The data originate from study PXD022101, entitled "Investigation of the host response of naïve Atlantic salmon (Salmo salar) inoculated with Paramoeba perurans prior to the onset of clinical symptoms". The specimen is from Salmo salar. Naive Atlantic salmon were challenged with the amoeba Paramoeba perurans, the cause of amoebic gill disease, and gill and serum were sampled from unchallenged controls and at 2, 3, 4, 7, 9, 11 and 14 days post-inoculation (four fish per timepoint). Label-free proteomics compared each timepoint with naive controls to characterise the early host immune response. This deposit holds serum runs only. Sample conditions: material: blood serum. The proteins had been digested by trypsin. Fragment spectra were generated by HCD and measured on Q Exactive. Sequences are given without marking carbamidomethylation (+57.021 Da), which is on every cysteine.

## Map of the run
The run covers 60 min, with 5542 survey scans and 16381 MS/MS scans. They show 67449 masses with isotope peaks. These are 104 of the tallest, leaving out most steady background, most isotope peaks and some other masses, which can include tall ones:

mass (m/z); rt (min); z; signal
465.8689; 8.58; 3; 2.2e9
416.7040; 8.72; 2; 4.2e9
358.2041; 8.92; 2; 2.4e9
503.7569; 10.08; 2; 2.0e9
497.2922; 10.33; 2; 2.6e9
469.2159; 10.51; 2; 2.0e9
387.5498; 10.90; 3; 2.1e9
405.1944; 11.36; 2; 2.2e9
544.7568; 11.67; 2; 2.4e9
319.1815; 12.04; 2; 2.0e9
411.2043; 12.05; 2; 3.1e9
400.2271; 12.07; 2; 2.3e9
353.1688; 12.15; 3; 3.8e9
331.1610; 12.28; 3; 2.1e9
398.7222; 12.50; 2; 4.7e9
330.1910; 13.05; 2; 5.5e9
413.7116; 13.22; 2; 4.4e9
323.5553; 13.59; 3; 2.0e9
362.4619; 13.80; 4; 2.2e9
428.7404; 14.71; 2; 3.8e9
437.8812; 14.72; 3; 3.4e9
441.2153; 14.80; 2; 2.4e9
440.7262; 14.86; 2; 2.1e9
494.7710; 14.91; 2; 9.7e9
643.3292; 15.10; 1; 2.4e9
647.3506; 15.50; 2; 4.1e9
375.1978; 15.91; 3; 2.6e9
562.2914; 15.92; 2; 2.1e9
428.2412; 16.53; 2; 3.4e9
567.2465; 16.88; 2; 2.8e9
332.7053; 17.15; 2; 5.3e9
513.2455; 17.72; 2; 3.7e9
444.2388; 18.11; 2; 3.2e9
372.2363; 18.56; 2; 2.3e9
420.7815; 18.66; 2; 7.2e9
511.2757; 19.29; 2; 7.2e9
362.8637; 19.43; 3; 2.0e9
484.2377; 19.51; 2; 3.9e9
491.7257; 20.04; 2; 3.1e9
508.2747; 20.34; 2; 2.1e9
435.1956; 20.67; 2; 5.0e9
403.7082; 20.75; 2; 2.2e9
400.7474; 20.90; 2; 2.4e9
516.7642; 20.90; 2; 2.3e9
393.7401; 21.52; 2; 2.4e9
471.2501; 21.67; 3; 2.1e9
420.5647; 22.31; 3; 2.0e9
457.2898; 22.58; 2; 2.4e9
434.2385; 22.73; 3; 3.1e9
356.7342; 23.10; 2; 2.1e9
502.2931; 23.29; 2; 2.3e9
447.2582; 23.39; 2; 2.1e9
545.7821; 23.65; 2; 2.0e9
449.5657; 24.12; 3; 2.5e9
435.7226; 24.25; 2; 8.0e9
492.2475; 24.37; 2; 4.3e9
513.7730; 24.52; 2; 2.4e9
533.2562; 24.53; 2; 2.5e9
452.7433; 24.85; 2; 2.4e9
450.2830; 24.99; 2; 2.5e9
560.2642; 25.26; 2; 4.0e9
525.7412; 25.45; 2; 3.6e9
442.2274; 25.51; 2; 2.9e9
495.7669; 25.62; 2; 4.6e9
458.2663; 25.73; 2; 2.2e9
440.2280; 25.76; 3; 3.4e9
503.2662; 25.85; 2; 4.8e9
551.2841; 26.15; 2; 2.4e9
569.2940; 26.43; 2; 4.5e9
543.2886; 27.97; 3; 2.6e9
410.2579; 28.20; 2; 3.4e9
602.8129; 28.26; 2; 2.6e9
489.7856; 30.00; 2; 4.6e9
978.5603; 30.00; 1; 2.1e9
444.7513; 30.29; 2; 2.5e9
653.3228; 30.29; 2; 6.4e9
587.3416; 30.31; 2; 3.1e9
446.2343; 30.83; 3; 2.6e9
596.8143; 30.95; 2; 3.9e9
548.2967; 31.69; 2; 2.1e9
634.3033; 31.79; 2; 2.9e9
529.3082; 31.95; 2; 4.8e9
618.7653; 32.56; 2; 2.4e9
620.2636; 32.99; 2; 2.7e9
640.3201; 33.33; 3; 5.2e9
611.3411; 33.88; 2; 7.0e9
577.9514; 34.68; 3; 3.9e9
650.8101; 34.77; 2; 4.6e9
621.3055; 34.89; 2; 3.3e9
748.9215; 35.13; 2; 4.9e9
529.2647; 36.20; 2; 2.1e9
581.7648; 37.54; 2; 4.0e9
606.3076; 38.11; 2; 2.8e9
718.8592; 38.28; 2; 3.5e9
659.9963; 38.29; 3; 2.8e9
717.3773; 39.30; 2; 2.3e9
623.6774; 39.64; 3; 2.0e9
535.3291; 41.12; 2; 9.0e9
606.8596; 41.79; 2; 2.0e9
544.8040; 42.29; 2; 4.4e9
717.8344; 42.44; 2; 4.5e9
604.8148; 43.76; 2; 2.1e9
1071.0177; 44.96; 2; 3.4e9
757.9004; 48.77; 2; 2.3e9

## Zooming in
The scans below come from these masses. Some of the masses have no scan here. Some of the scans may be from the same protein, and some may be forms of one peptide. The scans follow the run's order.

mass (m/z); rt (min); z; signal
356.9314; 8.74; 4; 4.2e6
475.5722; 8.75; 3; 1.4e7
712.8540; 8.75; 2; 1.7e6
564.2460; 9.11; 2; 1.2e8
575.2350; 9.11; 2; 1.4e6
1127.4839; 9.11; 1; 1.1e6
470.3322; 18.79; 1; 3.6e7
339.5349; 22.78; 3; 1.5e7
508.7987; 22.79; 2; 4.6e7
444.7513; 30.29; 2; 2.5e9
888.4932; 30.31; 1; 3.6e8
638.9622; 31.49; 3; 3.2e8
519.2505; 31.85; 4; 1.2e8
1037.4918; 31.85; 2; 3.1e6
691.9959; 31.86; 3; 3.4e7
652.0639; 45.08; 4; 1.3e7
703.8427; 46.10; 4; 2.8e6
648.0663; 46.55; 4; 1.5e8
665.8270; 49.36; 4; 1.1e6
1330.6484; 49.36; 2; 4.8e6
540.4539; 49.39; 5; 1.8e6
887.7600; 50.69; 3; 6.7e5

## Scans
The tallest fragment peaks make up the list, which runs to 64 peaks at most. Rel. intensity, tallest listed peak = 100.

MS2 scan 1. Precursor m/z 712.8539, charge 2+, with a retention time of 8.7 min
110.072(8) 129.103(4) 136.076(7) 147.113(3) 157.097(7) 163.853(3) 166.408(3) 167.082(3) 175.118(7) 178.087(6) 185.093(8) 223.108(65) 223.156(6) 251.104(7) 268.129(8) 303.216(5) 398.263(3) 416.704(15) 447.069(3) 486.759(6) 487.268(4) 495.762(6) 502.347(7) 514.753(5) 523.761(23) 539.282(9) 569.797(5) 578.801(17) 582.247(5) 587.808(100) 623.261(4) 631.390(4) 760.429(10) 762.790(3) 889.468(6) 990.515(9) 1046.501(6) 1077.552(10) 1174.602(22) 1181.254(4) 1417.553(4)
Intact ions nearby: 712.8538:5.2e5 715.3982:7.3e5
Best hit: SYPSTEEEAKRK
Estimated probability: 99%
From: Cystein proteinase inhibitor protein salarin (salarin, Q70SU8)
Assignments:
147.11: y1
303.22: y2
502.35: y4
631.39: y5
760.43: y6
889.47: y7
990.52: y8
495.76: y8++
1077.55: y9
539.28: y9++
1174.60: y10
587.81: y10++
251.10: b2
129.10: y1-H2O
486.76: y8-H2O++
578.80: y10-H2O++
223.11: a2
157.10: internal PS-CO
167.08: internal PS-H2O
185.09: internal PS
136.08: immonium Y

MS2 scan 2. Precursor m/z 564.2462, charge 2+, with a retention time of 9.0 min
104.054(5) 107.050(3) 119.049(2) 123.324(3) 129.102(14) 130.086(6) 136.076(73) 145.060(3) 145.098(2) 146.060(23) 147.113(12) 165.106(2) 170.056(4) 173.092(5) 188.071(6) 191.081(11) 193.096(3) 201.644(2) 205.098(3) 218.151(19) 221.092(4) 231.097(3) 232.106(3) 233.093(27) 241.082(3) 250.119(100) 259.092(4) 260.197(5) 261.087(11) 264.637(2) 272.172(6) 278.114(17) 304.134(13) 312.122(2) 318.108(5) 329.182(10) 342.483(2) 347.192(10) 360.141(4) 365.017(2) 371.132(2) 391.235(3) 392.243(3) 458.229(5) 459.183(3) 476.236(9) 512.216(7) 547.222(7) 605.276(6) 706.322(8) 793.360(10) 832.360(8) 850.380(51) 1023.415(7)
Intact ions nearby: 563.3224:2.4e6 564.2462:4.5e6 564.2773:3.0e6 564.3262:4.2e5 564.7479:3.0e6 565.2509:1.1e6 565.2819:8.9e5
Best hit: NYGSTEEEAK
Estimated probability: 99%
From: Cystein proteinase inhibitor protein salarin (salarin, Q70SU8)
Assignments:
147.11: y1
218.15: y2
347.19: y3
476.24: y4
605.28: y5
706.32: y6
793.36: y7
850.38: y8
278.11: b2
129.10: y1-H2O
130.09: y1-NH3
329.18: y3-H2O
458.23: y4-H2O
832.36: y8-H2O
261.09: b2-NH3
318.11: b3-NH3
250.12: a2
145.06: internal GS
193.10: internal YG-CO
221.09: internal YG
231.10: internal TE
241.08: internal EE-H2O
259.09: internal EE
360.14: internal TEE
136.08: immonium Y

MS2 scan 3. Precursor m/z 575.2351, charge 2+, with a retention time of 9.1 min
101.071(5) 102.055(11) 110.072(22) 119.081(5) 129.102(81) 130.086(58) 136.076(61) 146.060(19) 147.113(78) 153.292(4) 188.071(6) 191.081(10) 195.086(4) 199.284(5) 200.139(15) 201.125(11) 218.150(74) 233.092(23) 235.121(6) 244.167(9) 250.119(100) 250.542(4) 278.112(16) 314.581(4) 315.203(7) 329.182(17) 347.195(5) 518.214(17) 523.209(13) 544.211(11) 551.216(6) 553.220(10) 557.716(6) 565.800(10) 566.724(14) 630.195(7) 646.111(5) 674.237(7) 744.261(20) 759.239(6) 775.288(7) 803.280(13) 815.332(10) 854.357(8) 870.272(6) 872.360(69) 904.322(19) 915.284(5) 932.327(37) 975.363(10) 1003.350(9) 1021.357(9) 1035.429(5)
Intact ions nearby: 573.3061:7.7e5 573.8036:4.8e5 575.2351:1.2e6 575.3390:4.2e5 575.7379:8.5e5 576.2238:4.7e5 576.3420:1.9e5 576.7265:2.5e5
Compared with scan 2, this peptide measures about 21.98 Da heavier. Recurring here: scan 2's b2, y1, y2 and y3. Moved by the same mass: scan 2's y7 to 815.33, y8 to 872.36.
Best hit: NYGSTEEEAK + a sodium ion in place of a proton (+21.982 Da) (site open)
Estimated probability: 90%
From: Cystein proteinase inhibitor protein salarin (salarin, Q70SU8)
Assignments:
147.11: y1
218.15: y2
347.20: y3
815.33: y7
872.36: y8
1035.43: y9
518.21: y9++
278.11: b2
523.21: b5
674.24: b6
803.28: b7
932.33: b8
1003.35: b9
129.10: y1-H2O
130.09: y1-NH3
200.14: y2-H2O
201.13: y2-NH3
329.18: y3-H2O
854.36: y8-H2O
915.28: b8-NH3
250.12: a2
775.29: a7
904.32: a8
975.36: a9
566.72: p-NH3++
102.06: immonium E
136.08: immonium Y

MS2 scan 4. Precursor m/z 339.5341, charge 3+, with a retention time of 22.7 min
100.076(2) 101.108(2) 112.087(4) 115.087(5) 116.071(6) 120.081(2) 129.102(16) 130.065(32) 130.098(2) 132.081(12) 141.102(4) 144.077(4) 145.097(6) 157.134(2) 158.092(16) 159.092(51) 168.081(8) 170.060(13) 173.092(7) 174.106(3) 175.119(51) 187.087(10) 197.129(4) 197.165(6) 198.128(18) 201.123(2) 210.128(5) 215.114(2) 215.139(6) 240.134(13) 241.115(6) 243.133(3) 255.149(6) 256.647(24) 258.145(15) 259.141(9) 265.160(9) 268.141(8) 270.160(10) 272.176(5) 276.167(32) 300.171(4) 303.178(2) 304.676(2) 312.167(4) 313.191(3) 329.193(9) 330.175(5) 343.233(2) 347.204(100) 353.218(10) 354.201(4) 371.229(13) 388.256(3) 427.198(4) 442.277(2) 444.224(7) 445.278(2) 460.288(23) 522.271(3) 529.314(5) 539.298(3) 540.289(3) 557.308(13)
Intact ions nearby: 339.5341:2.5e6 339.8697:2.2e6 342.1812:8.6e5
Best hit: KEIWLATR
Estimated probability: 99%
From: Cystein proteinase inhibitor protein salarin (salarin, Q70SU8)
Assignments:
175.12: y1
276.17: y2
347.20: y3
174.11: y3++
460.29: y4
258.15: b2
371.23: b3
557.31: b4
158.09: y1-NH3
259.14: y2-NH3
329.19: y3-H2O
330.18: y3-NH3
442.28: y4-H2O
240.13: b2-H2O
353.22: b3-H2O
354.20: b3-NH3
539.30: b4-H2O
101.11: a1
343.23: a3
529.31: a4
145.10: internal AT-CO
173.09: internal AT
215.14: internal EI-CO
243.13: internal EI
272.18: internal IW-CO
300.17: internal IW
112.09: immonium R-NH3
159.09: immonium W

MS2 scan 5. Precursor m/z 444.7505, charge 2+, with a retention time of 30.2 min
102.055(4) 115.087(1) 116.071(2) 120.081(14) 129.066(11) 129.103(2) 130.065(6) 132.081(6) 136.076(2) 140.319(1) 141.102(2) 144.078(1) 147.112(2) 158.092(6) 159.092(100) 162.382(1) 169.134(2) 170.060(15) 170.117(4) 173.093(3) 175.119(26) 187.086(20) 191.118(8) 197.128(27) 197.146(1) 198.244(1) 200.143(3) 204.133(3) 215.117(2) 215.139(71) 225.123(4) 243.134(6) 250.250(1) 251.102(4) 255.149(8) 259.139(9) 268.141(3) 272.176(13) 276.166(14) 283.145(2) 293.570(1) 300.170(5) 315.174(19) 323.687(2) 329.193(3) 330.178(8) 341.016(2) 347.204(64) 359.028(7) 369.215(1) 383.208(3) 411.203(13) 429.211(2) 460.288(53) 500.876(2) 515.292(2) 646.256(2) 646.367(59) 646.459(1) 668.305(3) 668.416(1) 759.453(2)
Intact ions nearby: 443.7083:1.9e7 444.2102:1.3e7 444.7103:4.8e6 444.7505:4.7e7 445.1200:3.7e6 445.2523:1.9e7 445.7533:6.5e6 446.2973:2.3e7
Compared with scan 4, this peptide measures about 128.09 Da lighter. The peaks in common include that scan's y1, y2, y3 and y4. Moved by the same mass: that scan's b3 to 243.13 (b2 here), b4 to 429.21 (b3 here).
Best hit: EIWLATR
Estimated probability: 99%
From: Cystein proteinase inhibitor protein salarin (salarin, Q70SU8)
Assignments:
175.12: y1
276.17: y2
347.20: y3
460.29: y4
646.37: y5
323.69: y5++
759.45: y6
243.13: b2
429.21: b3
158.09: y1-NH3
259.14: y2-NH3
329.19: y3-H2O
330.18: y3-NH3
315.17: y5-NH3++
225.12: b2-H2O
411.20: b3-H2O
102.06: a1
215.14: a2
173.09: internal AT
272.18: internal IW-CO
300.17: internal IW
159.09: immonium W

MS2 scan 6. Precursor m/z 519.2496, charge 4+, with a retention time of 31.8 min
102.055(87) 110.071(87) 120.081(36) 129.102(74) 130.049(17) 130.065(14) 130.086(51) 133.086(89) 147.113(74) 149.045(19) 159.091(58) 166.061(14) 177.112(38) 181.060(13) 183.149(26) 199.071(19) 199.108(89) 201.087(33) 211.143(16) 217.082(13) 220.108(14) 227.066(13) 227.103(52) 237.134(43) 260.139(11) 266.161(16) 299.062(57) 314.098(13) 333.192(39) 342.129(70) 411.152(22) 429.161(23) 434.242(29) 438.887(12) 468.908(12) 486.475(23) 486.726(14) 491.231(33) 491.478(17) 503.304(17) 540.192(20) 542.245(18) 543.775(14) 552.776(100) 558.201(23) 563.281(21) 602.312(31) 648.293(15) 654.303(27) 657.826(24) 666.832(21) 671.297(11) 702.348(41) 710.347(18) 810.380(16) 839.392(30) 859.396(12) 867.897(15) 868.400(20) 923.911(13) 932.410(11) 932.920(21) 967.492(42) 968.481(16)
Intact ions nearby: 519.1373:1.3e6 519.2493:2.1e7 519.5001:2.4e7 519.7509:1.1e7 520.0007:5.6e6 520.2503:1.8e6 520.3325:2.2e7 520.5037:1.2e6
Best hit: LPEDSEAEVHKEFETWK
Estimated probability: 99%
From: Cystein proteinase inhibitor protein salarin (salarin, Q70SU8)
Assignments:
147.11: y1
333.19: y2
434.24: y3
563.28: y4
710.35: y5
839.39: y6
967.49: y7
552.78: y8++
602.31: y9++
666.83: y10++
702.35: y11++
810.38: y13++
867.90: y14++
932.41: y15++
654.30: y16+++
211.14: b2
542.25: b5
671.30: b6
129.10: y1-H2O
130.09: y1-NH3
543.78: y8-H2O++
657.83: y10-H2O++
859.40: y14-NH3++
923.91: y15-NH3++
183.15: a2
199.07: internal SE-H2O
199.11: internal PE-CO
201.09: internal EA
217.08: internal SE
227.10: internal PE
237.13: internal VH
266.16: internal HK
342.13: internal PED
429.16: internal PEDS
558.20: internal PEDSE
102.06: immonium E
110.07: immonium H
120.08: immonium F
159.09: immonium W
868.40: y14++ isotope

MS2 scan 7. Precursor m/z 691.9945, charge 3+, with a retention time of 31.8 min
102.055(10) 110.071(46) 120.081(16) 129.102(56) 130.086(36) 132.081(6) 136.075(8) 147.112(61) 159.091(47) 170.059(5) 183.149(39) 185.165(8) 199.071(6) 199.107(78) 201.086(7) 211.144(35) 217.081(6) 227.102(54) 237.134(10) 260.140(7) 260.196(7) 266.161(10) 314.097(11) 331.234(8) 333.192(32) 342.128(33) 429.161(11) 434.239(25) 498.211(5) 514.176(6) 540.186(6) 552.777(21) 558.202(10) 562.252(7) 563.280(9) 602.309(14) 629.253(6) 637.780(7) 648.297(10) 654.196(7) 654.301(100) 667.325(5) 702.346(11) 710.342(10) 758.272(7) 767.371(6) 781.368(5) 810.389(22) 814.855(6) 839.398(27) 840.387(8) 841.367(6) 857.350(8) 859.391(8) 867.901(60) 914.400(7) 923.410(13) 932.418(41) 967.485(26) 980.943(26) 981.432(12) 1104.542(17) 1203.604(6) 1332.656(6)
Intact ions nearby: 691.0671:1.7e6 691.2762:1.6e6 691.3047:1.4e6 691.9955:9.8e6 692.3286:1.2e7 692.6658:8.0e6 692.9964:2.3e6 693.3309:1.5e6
Same neutral mass as scan 6, in a different charge state and at about the same time. Shared peaks include that scan's y7, y8++, y9++, y11++, y13++, y14++, y15++ and y16+++.
Best hit: LPEDSEAEVHKEFETWK
Estimated probability: 99%
From: Cystein proteinase inhibitor protein salarin (salarin, Q70SU8)
Assignments:
147.11: y1
333.19: y2
434.24: y3
563.28: y4
710.34: y5
839.40: y6
967.49: y7
1104.54: y8
552.78: y8++
1203.60: y9
602.31: y9++
1332.66: y10
702.35: y11++
810.39: y13++
867.90: y14++
932.42: y15++
980.94: y16++
654.30: y16+++
211.14: b2
129.10: y1-H2O
130.09: y1-NH3
859.39: y14-NH3++
923.41: y15-H2O++
183.15: a2
199.07: internal SE-H2O
199.11: internal PE-CO
201.09: internal EA
217.08: internal SE
227.10: internal PE
237.13: internal VH
266.16: internal HK
342.13: internal PED
429.16: internal PEDS
558.20: internal PEDSE
102.06: immonium E
110.07: immonium H
120.08: immonium F
159.09: immonium W

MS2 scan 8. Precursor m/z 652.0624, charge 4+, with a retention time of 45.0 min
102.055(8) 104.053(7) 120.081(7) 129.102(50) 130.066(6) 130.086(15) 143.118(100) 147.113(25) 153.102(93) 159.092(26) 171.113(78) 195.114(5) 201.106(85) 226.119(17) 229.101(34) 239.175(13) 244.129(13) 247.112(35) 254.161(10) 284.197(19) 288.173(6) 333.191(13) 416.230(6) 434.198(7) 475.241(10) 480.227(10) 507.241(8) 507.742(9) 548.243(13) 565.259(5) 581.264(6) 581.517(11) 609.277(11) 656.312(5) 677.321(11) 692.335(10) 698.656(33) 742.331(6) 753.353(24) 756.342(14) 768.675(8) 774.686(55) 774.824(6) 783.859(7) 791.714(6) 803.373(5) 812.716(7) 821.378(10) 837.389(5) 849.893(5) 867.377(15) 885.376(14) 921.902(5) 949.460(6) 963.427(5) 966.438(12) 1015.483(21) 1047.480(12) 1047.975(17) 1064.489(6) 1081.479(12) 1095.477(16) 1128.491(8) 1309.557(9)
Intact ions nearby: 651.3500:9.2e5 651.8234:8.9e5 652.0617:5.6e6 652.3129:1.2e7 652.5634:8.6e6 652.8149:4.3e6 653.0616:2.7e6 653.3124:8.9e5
Best hit: GLLPMPRPEEEEVDKEFEM(+15.99)WK
Estimated probability: 99%
From: Cystein proteinase inhibitor protein salarin (salarin, Q70SU8)
Assignments:
147.11: y1
333.19: y2
480.23: y3
609.28: y4
756.34: y5
885.38: y6
507.24: y7++
1128.49: y8
1047.48: y16++
698.66: y16+++
742.33: y17+++
774.69: y18+++
581.26: y18++++
171.11: b2
284.20: b3
129.10: y1-H2O
130.09: y1-NH3
416.23: y3-CH4SO
821.38: y6-CH4SO
867.38: y6-H2O
475.24: y7-CH4SO++
1015.48: y16-CH4SO++
153.10: b2-H2O
143.12: a2
201.11: internal PM-CO
229.10: internal PM
244.13: internal DK
254.16: internal PR
102.06: immonium E
104.05: immonium M
120.08: immonium F
159.09: immonium W
507.74: y7++ isotope
581.52: y18++++ isotope
1047.98: y16++ isotope

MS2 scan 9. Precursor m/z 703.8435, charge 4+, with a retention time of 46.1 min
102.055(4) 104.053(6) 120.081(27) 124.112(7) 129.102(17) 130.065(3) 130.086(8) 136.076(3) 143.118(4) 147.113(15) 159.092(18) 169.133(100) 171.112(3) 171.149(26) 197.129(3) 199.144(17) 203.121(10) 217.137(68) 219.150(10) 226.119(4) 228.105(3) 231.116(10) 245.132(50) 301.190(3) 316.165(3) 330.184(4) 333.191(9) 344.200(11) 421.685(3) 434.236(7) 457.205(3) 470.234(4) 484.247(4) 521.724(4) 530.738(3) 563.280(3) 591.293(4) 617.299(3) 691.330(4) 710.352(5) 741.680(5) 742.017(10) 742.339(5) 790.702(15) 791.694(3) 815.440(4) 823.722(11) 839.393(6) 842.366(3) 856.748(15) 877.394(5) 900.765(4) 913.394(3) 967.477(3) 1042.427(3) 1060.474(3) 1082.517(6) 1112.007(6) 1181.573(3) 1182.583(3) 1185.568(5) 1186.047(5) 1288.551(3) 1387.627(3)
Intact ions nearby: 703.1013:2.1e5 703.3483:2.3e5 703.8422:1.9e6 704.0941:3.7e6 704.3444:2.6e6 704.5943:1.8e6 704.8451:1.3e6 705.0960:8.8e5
Best hit: LMVVFPTRDGGEEAEVDKEFETWK
Estimated probability: 99%
From: Cystein proteinase inhibitor protein salarin (salarin, Q70SU8)
Assignments:
147.11: y1
333.19: y2
434.24: y3
563.28: y4
710.35: y5
839.39: y6
967.48: y7
484.25: y7++
1082.52: y8
1181.57: y9
591.29: y9++
691.33: y11++
877.39: y15++
1112.01: y19++
741.68: y19+++
1185.57: y20++
790.70: y20+++
823.72: y21+++
856.75: y22+++
245.13: b2
344.20: b3
129.10: y1-H2O
130.09: y1-NH3
316.17: y2-NH3
217.14: a2
171.15: internal VV-CO
199.14: internal VV
203.12: internal MV-CO
231.12: internal MV
330.18: internal MVV
470.23: internal PTRD
102.06: immonium E
104.05: immonium M
120.08: immonium F
159.09: immonium W
742.02: y19+++ isotope
1182.58: y9 isotope

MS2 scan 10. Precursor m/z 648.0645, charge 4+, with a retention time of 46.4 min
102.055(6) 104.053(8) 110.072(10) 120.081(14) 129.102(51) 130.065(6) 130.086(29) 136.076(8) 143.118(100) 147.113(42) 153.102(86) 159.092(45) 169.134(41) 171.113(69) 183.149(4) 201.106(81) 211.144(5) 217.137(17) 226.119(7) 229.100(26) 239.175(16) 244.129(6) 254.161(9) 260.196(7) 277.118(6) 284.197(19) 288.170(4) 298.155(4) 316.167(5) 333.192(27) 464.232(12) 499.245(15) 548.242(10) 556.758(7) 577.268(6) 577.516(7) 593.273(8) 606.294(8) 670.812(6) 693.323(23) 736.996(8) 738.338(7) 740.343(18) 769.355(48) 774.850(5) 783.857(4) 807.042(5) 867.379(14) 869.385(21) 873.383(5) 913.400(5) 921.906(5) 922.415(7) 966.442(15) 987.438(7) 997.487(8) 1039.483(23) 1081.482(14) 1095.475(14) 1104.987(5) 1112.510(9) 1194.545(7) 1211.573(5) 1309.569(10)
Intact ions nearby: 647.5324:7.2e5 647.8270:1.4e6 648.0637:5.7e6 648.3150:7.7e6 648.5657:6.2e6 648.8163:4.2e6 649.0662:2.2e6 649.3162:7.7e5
Relative to scan 8, the neutral mass is about 15.99 Da lighter. Shared peaks include scan 8's b2, b3, y1 and y2. Shifted by that mass, divided by the ion's charge: that scan's y3 to 464.23, y4 to 593.27, y5 to 740.34, y6 to 869.39, y7++ to 499.25.
Best hit: GLLPMPRPEEEEVDKEFEMWK
Estimated probability: 99%
From: Cystein proteinase inhibitor protein salarin (salarin, Q70SU8)
Assignments:
147.11: y1
333.19: y2
464.23: y3
593.27: y4
740.34: y5
869.39: y6
997.49: y7
499.25: y7++
1112.51: y8
556.76: y8++
1211.57: y9
606.29: y9++
670.81: y10++
1039.48: y16++
693.32: y16+++
1104.99: y17++
737.00: y17+++
769.36: y18+++
577.27: y18++++
807.04: y19+++
171.11: b2
284.20: b3
129.10: y1-H2O
130.09: y1-NH3
316.17: y2-NH3
1095.48: y8-NH3
548.24: y8-NH3++
1194.55: y9-NH3
153.10: b2-H2O
143.12: a2
183.15: internal LP-CO
201.11: internal PM-CO
211.14: internal LP
229.10: internal PM
244.13: internal DK
254.16: internal PR
277.12: internal EF
738.34: internal PRPEEE
102.06: immonium E
104.05: immonium M
120.08: immonium F
159.09: immonium W
577.52: y18++++ isotope

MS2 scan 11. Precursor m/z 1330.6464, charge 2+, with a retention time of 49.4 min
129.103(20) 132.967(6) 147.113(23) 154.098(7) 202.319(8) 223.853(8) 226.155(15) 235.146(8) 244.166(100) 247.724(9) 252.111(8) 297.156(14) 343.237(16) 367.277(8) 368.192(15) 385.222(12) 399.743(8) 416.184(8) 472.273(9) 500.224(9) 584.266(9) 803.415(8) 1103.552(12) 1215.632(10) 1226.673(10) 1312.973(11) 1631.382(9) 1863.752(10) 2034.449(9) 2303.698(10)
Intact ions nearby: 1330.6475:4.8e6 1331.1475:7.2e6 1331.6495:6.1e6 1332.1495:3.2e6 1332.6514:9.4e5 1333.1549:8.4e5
Best hit: AGNGLESYTMAVNHLADLTTEEVPK
Estimated probability: 90%
From: Cystein proteinase inhibitor protein salarin (salarin, Q70SU8)
Assignments:
147.11: y1
244.17: y2
343.24: y3
472.27: y4
803.42: y7
1215.63: y11
129.10: y1-H2O
226.16: y2-H2O
252.11: internal NH

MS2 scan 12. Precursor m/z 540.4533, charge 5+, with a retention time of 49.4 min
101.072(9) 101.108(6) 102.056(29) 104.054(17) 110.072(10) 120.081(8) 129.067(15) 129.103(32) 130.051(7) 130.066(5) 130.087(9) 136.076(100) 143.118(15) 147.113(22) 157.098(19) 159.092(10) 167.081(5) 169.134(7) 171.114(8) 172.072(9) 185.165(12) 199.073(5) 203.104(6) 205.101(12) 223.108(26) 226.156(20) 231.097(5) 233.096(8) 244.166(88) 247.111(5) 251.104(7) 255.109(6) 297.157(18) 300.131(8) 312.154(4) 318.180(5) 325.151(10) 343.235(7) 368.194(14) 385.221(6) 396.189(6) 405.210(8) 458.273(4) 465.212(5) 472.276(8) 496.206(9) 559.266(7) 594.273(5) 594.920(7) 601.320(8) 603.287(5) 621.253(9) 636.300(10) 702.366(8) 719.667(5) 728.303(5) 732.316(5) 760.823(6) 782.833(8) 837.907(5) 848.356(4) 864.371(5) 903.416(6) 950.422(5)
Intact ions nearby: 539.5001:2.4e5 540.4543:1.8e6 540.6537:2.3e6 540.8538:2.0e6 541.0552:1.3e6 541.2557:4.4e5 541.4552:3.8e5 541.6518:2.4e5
Against scan 11, this peptide measures about 37.95 Da heavier. Shared peaks include that scan's y1, y2, y3 and y4.
Best hit: AGNGLESYTMAVNHLADLTTEEVPK + a calcium ion in place of two protons (+37.947 Da) (site open)
Estimated probability: 90%
From: Cystein proteinase inhibitor protein salarin (salarin, Q70SU8)
Assignments:
147.11: y1
244.17: y2
343.24: y3
472.28: y4
601.32: y5
702.37: y6
837.91: y15++
636.30: y17+++
719.67: y19+++
129.07: b2
300.13: b4
129.10: y1-H2O
130.09: y1-NH3
226.16: y2-H2O
396.19: b5-NH3
101.07: a2
143.12: internal GL-CO
171.11: internal GL
172.07: internal GN
203.10: internal TT
205.10: internal TM-CO
223.11: internal SY-CO
231.10: internal TE
233.10: internal TM
251.10: internal SY
101.11: immonium K
102.06: immonium E
104.05: immonium M
110.07: immonium H
136.08: immonium Y

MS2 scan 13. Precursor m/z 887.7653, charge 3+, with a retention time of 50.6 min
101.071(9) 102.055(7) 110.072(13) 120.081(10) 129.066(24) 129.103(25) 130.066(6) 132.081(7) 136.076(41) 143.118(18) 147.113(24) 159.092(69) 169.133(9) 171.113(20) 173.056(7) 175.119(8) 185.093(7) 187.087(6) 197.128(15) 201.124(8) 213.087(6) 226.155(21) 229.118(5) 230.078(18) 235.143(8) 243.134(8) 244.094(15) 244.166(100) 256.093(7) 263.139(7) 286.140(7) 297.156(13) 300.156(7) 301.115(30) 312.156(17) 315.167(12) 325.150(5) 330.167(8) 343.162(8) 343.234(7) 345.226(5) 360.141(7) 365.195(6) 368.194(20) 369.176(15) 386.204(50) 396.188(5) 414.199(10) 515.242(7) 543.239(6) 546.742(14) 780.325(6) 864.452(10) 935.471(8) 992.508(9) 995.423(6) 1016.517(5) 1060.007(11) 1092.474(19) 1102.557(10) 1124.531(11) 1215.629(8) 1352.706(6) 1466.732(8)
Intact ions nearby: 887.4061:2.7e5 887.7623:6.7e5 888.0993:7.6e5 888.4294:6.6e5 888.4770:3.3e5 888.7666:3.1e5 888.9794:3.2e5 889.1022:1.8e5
Against scan 11, this peptide measures about 1.00 Da heavier. Recurring here: scan 11's y1, y2, y3 and y11.
Best hit: AGN(+0.98)GLESYTMAVNHLADLTTEEVPK
Estimated probability: 98%
From: Cystein proteinase inhibitor protein salarin (salarin, Q70SU8)
Assignments:
147.11: y1
244.17: y2
343.23: y3
1102.56: y10
1215.63: y11
1352.71: y12
1466.73: y13
1016.52: y18++
1060.01: y19++
1124.53: y20++
129.07: b2
244.09: b3
301.12: b4
414.20: b5
543.24: b6
129.10: y1-H2O
226.16: y2-H2O
396.19: b5-H2O
101.07: a2
386.20: a5
515.24: a6
230.08: internal GN(+0.98)G
286.14: internal N(+0.98)GL
300.16: internal GLE
312.16: internal LES-H2O
330.17: internal LES
343.16: internal GN(+0.98)GL
360.14: internal TEE
365.20: internal NHL
102.06: immonium E
110.07: immonium H
136.08: immonium Y

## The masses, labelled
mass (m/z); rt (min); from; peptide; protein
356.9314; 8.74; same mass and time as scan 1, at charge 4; SYPSTEEEAKRK; salarin
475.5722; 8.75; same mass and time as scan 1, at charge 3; SYPSTEEEAKRK; salarin
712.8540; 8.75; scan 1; SYPSTEEEAKRK; salarin
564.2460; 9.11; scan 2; NYGSTEEEAK; salarin
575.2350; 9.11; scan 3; NYGSTEEEAK with a sodium ion in place of a proton (+21.982 Da); the site is not settled; salarin
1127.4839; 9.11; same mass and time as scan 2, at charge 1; NYGSTEEEAK; salarin
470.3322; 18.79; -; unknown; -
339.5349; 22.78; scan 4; KEIWLATR; salarin
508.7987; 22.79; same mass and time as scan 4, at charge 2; KEIWLATR; salarin
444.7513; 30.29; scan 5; EIWLATR; salarin
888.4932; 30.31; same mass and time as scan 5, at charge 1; EIWLATR; salarin
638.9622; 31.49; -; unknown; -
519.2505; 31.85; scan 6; LPEDSEAEVHKEFETWK; salarin
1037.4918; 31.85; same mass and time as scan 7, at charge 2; LPEDSEAEVHKEFETWK; salarin
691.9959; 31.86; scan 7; LPEDSEAEVHKEFETWK; salarin
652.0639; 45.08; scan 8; GLLPMPRPEEEEVDKEFEM(+15.99)WK; salarin
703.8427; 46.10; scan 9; LMVVFPTRDGGEEAEVDKEFETWK; salarin
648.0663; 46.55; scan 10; GLLPMPRPEEEEVDKEFEMWK; salarin
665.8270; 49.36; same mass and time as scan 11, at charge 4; AGNGLESYTMAVNHLADLTTEEVPK; salarin
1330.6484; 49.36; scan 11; AGNGLESYTMAVNHLADLTTEEVPK; salarin
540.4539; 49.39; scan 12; AGNGLESYTMAVNHLADLTTEEVPK plus a calcium ion in place of two protons (+37.947 Da), site not determined; salarin
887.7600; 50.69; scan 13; AGN(+0.98)GLESYTMAVNHLADLTTEEVPK; salarin

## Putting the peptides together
- Scans 1, 2, 3, 4, 5, 6, 7, 8, 9, 10, 11, 12 and 13: 8 peptides of Cystein proteinase inhibitor protein salarin (salarin, Q70SU8). These scans cover residues 22-38, 44-55, 72-117, 134-141, 178-201 and 207-216 of its 342 residues.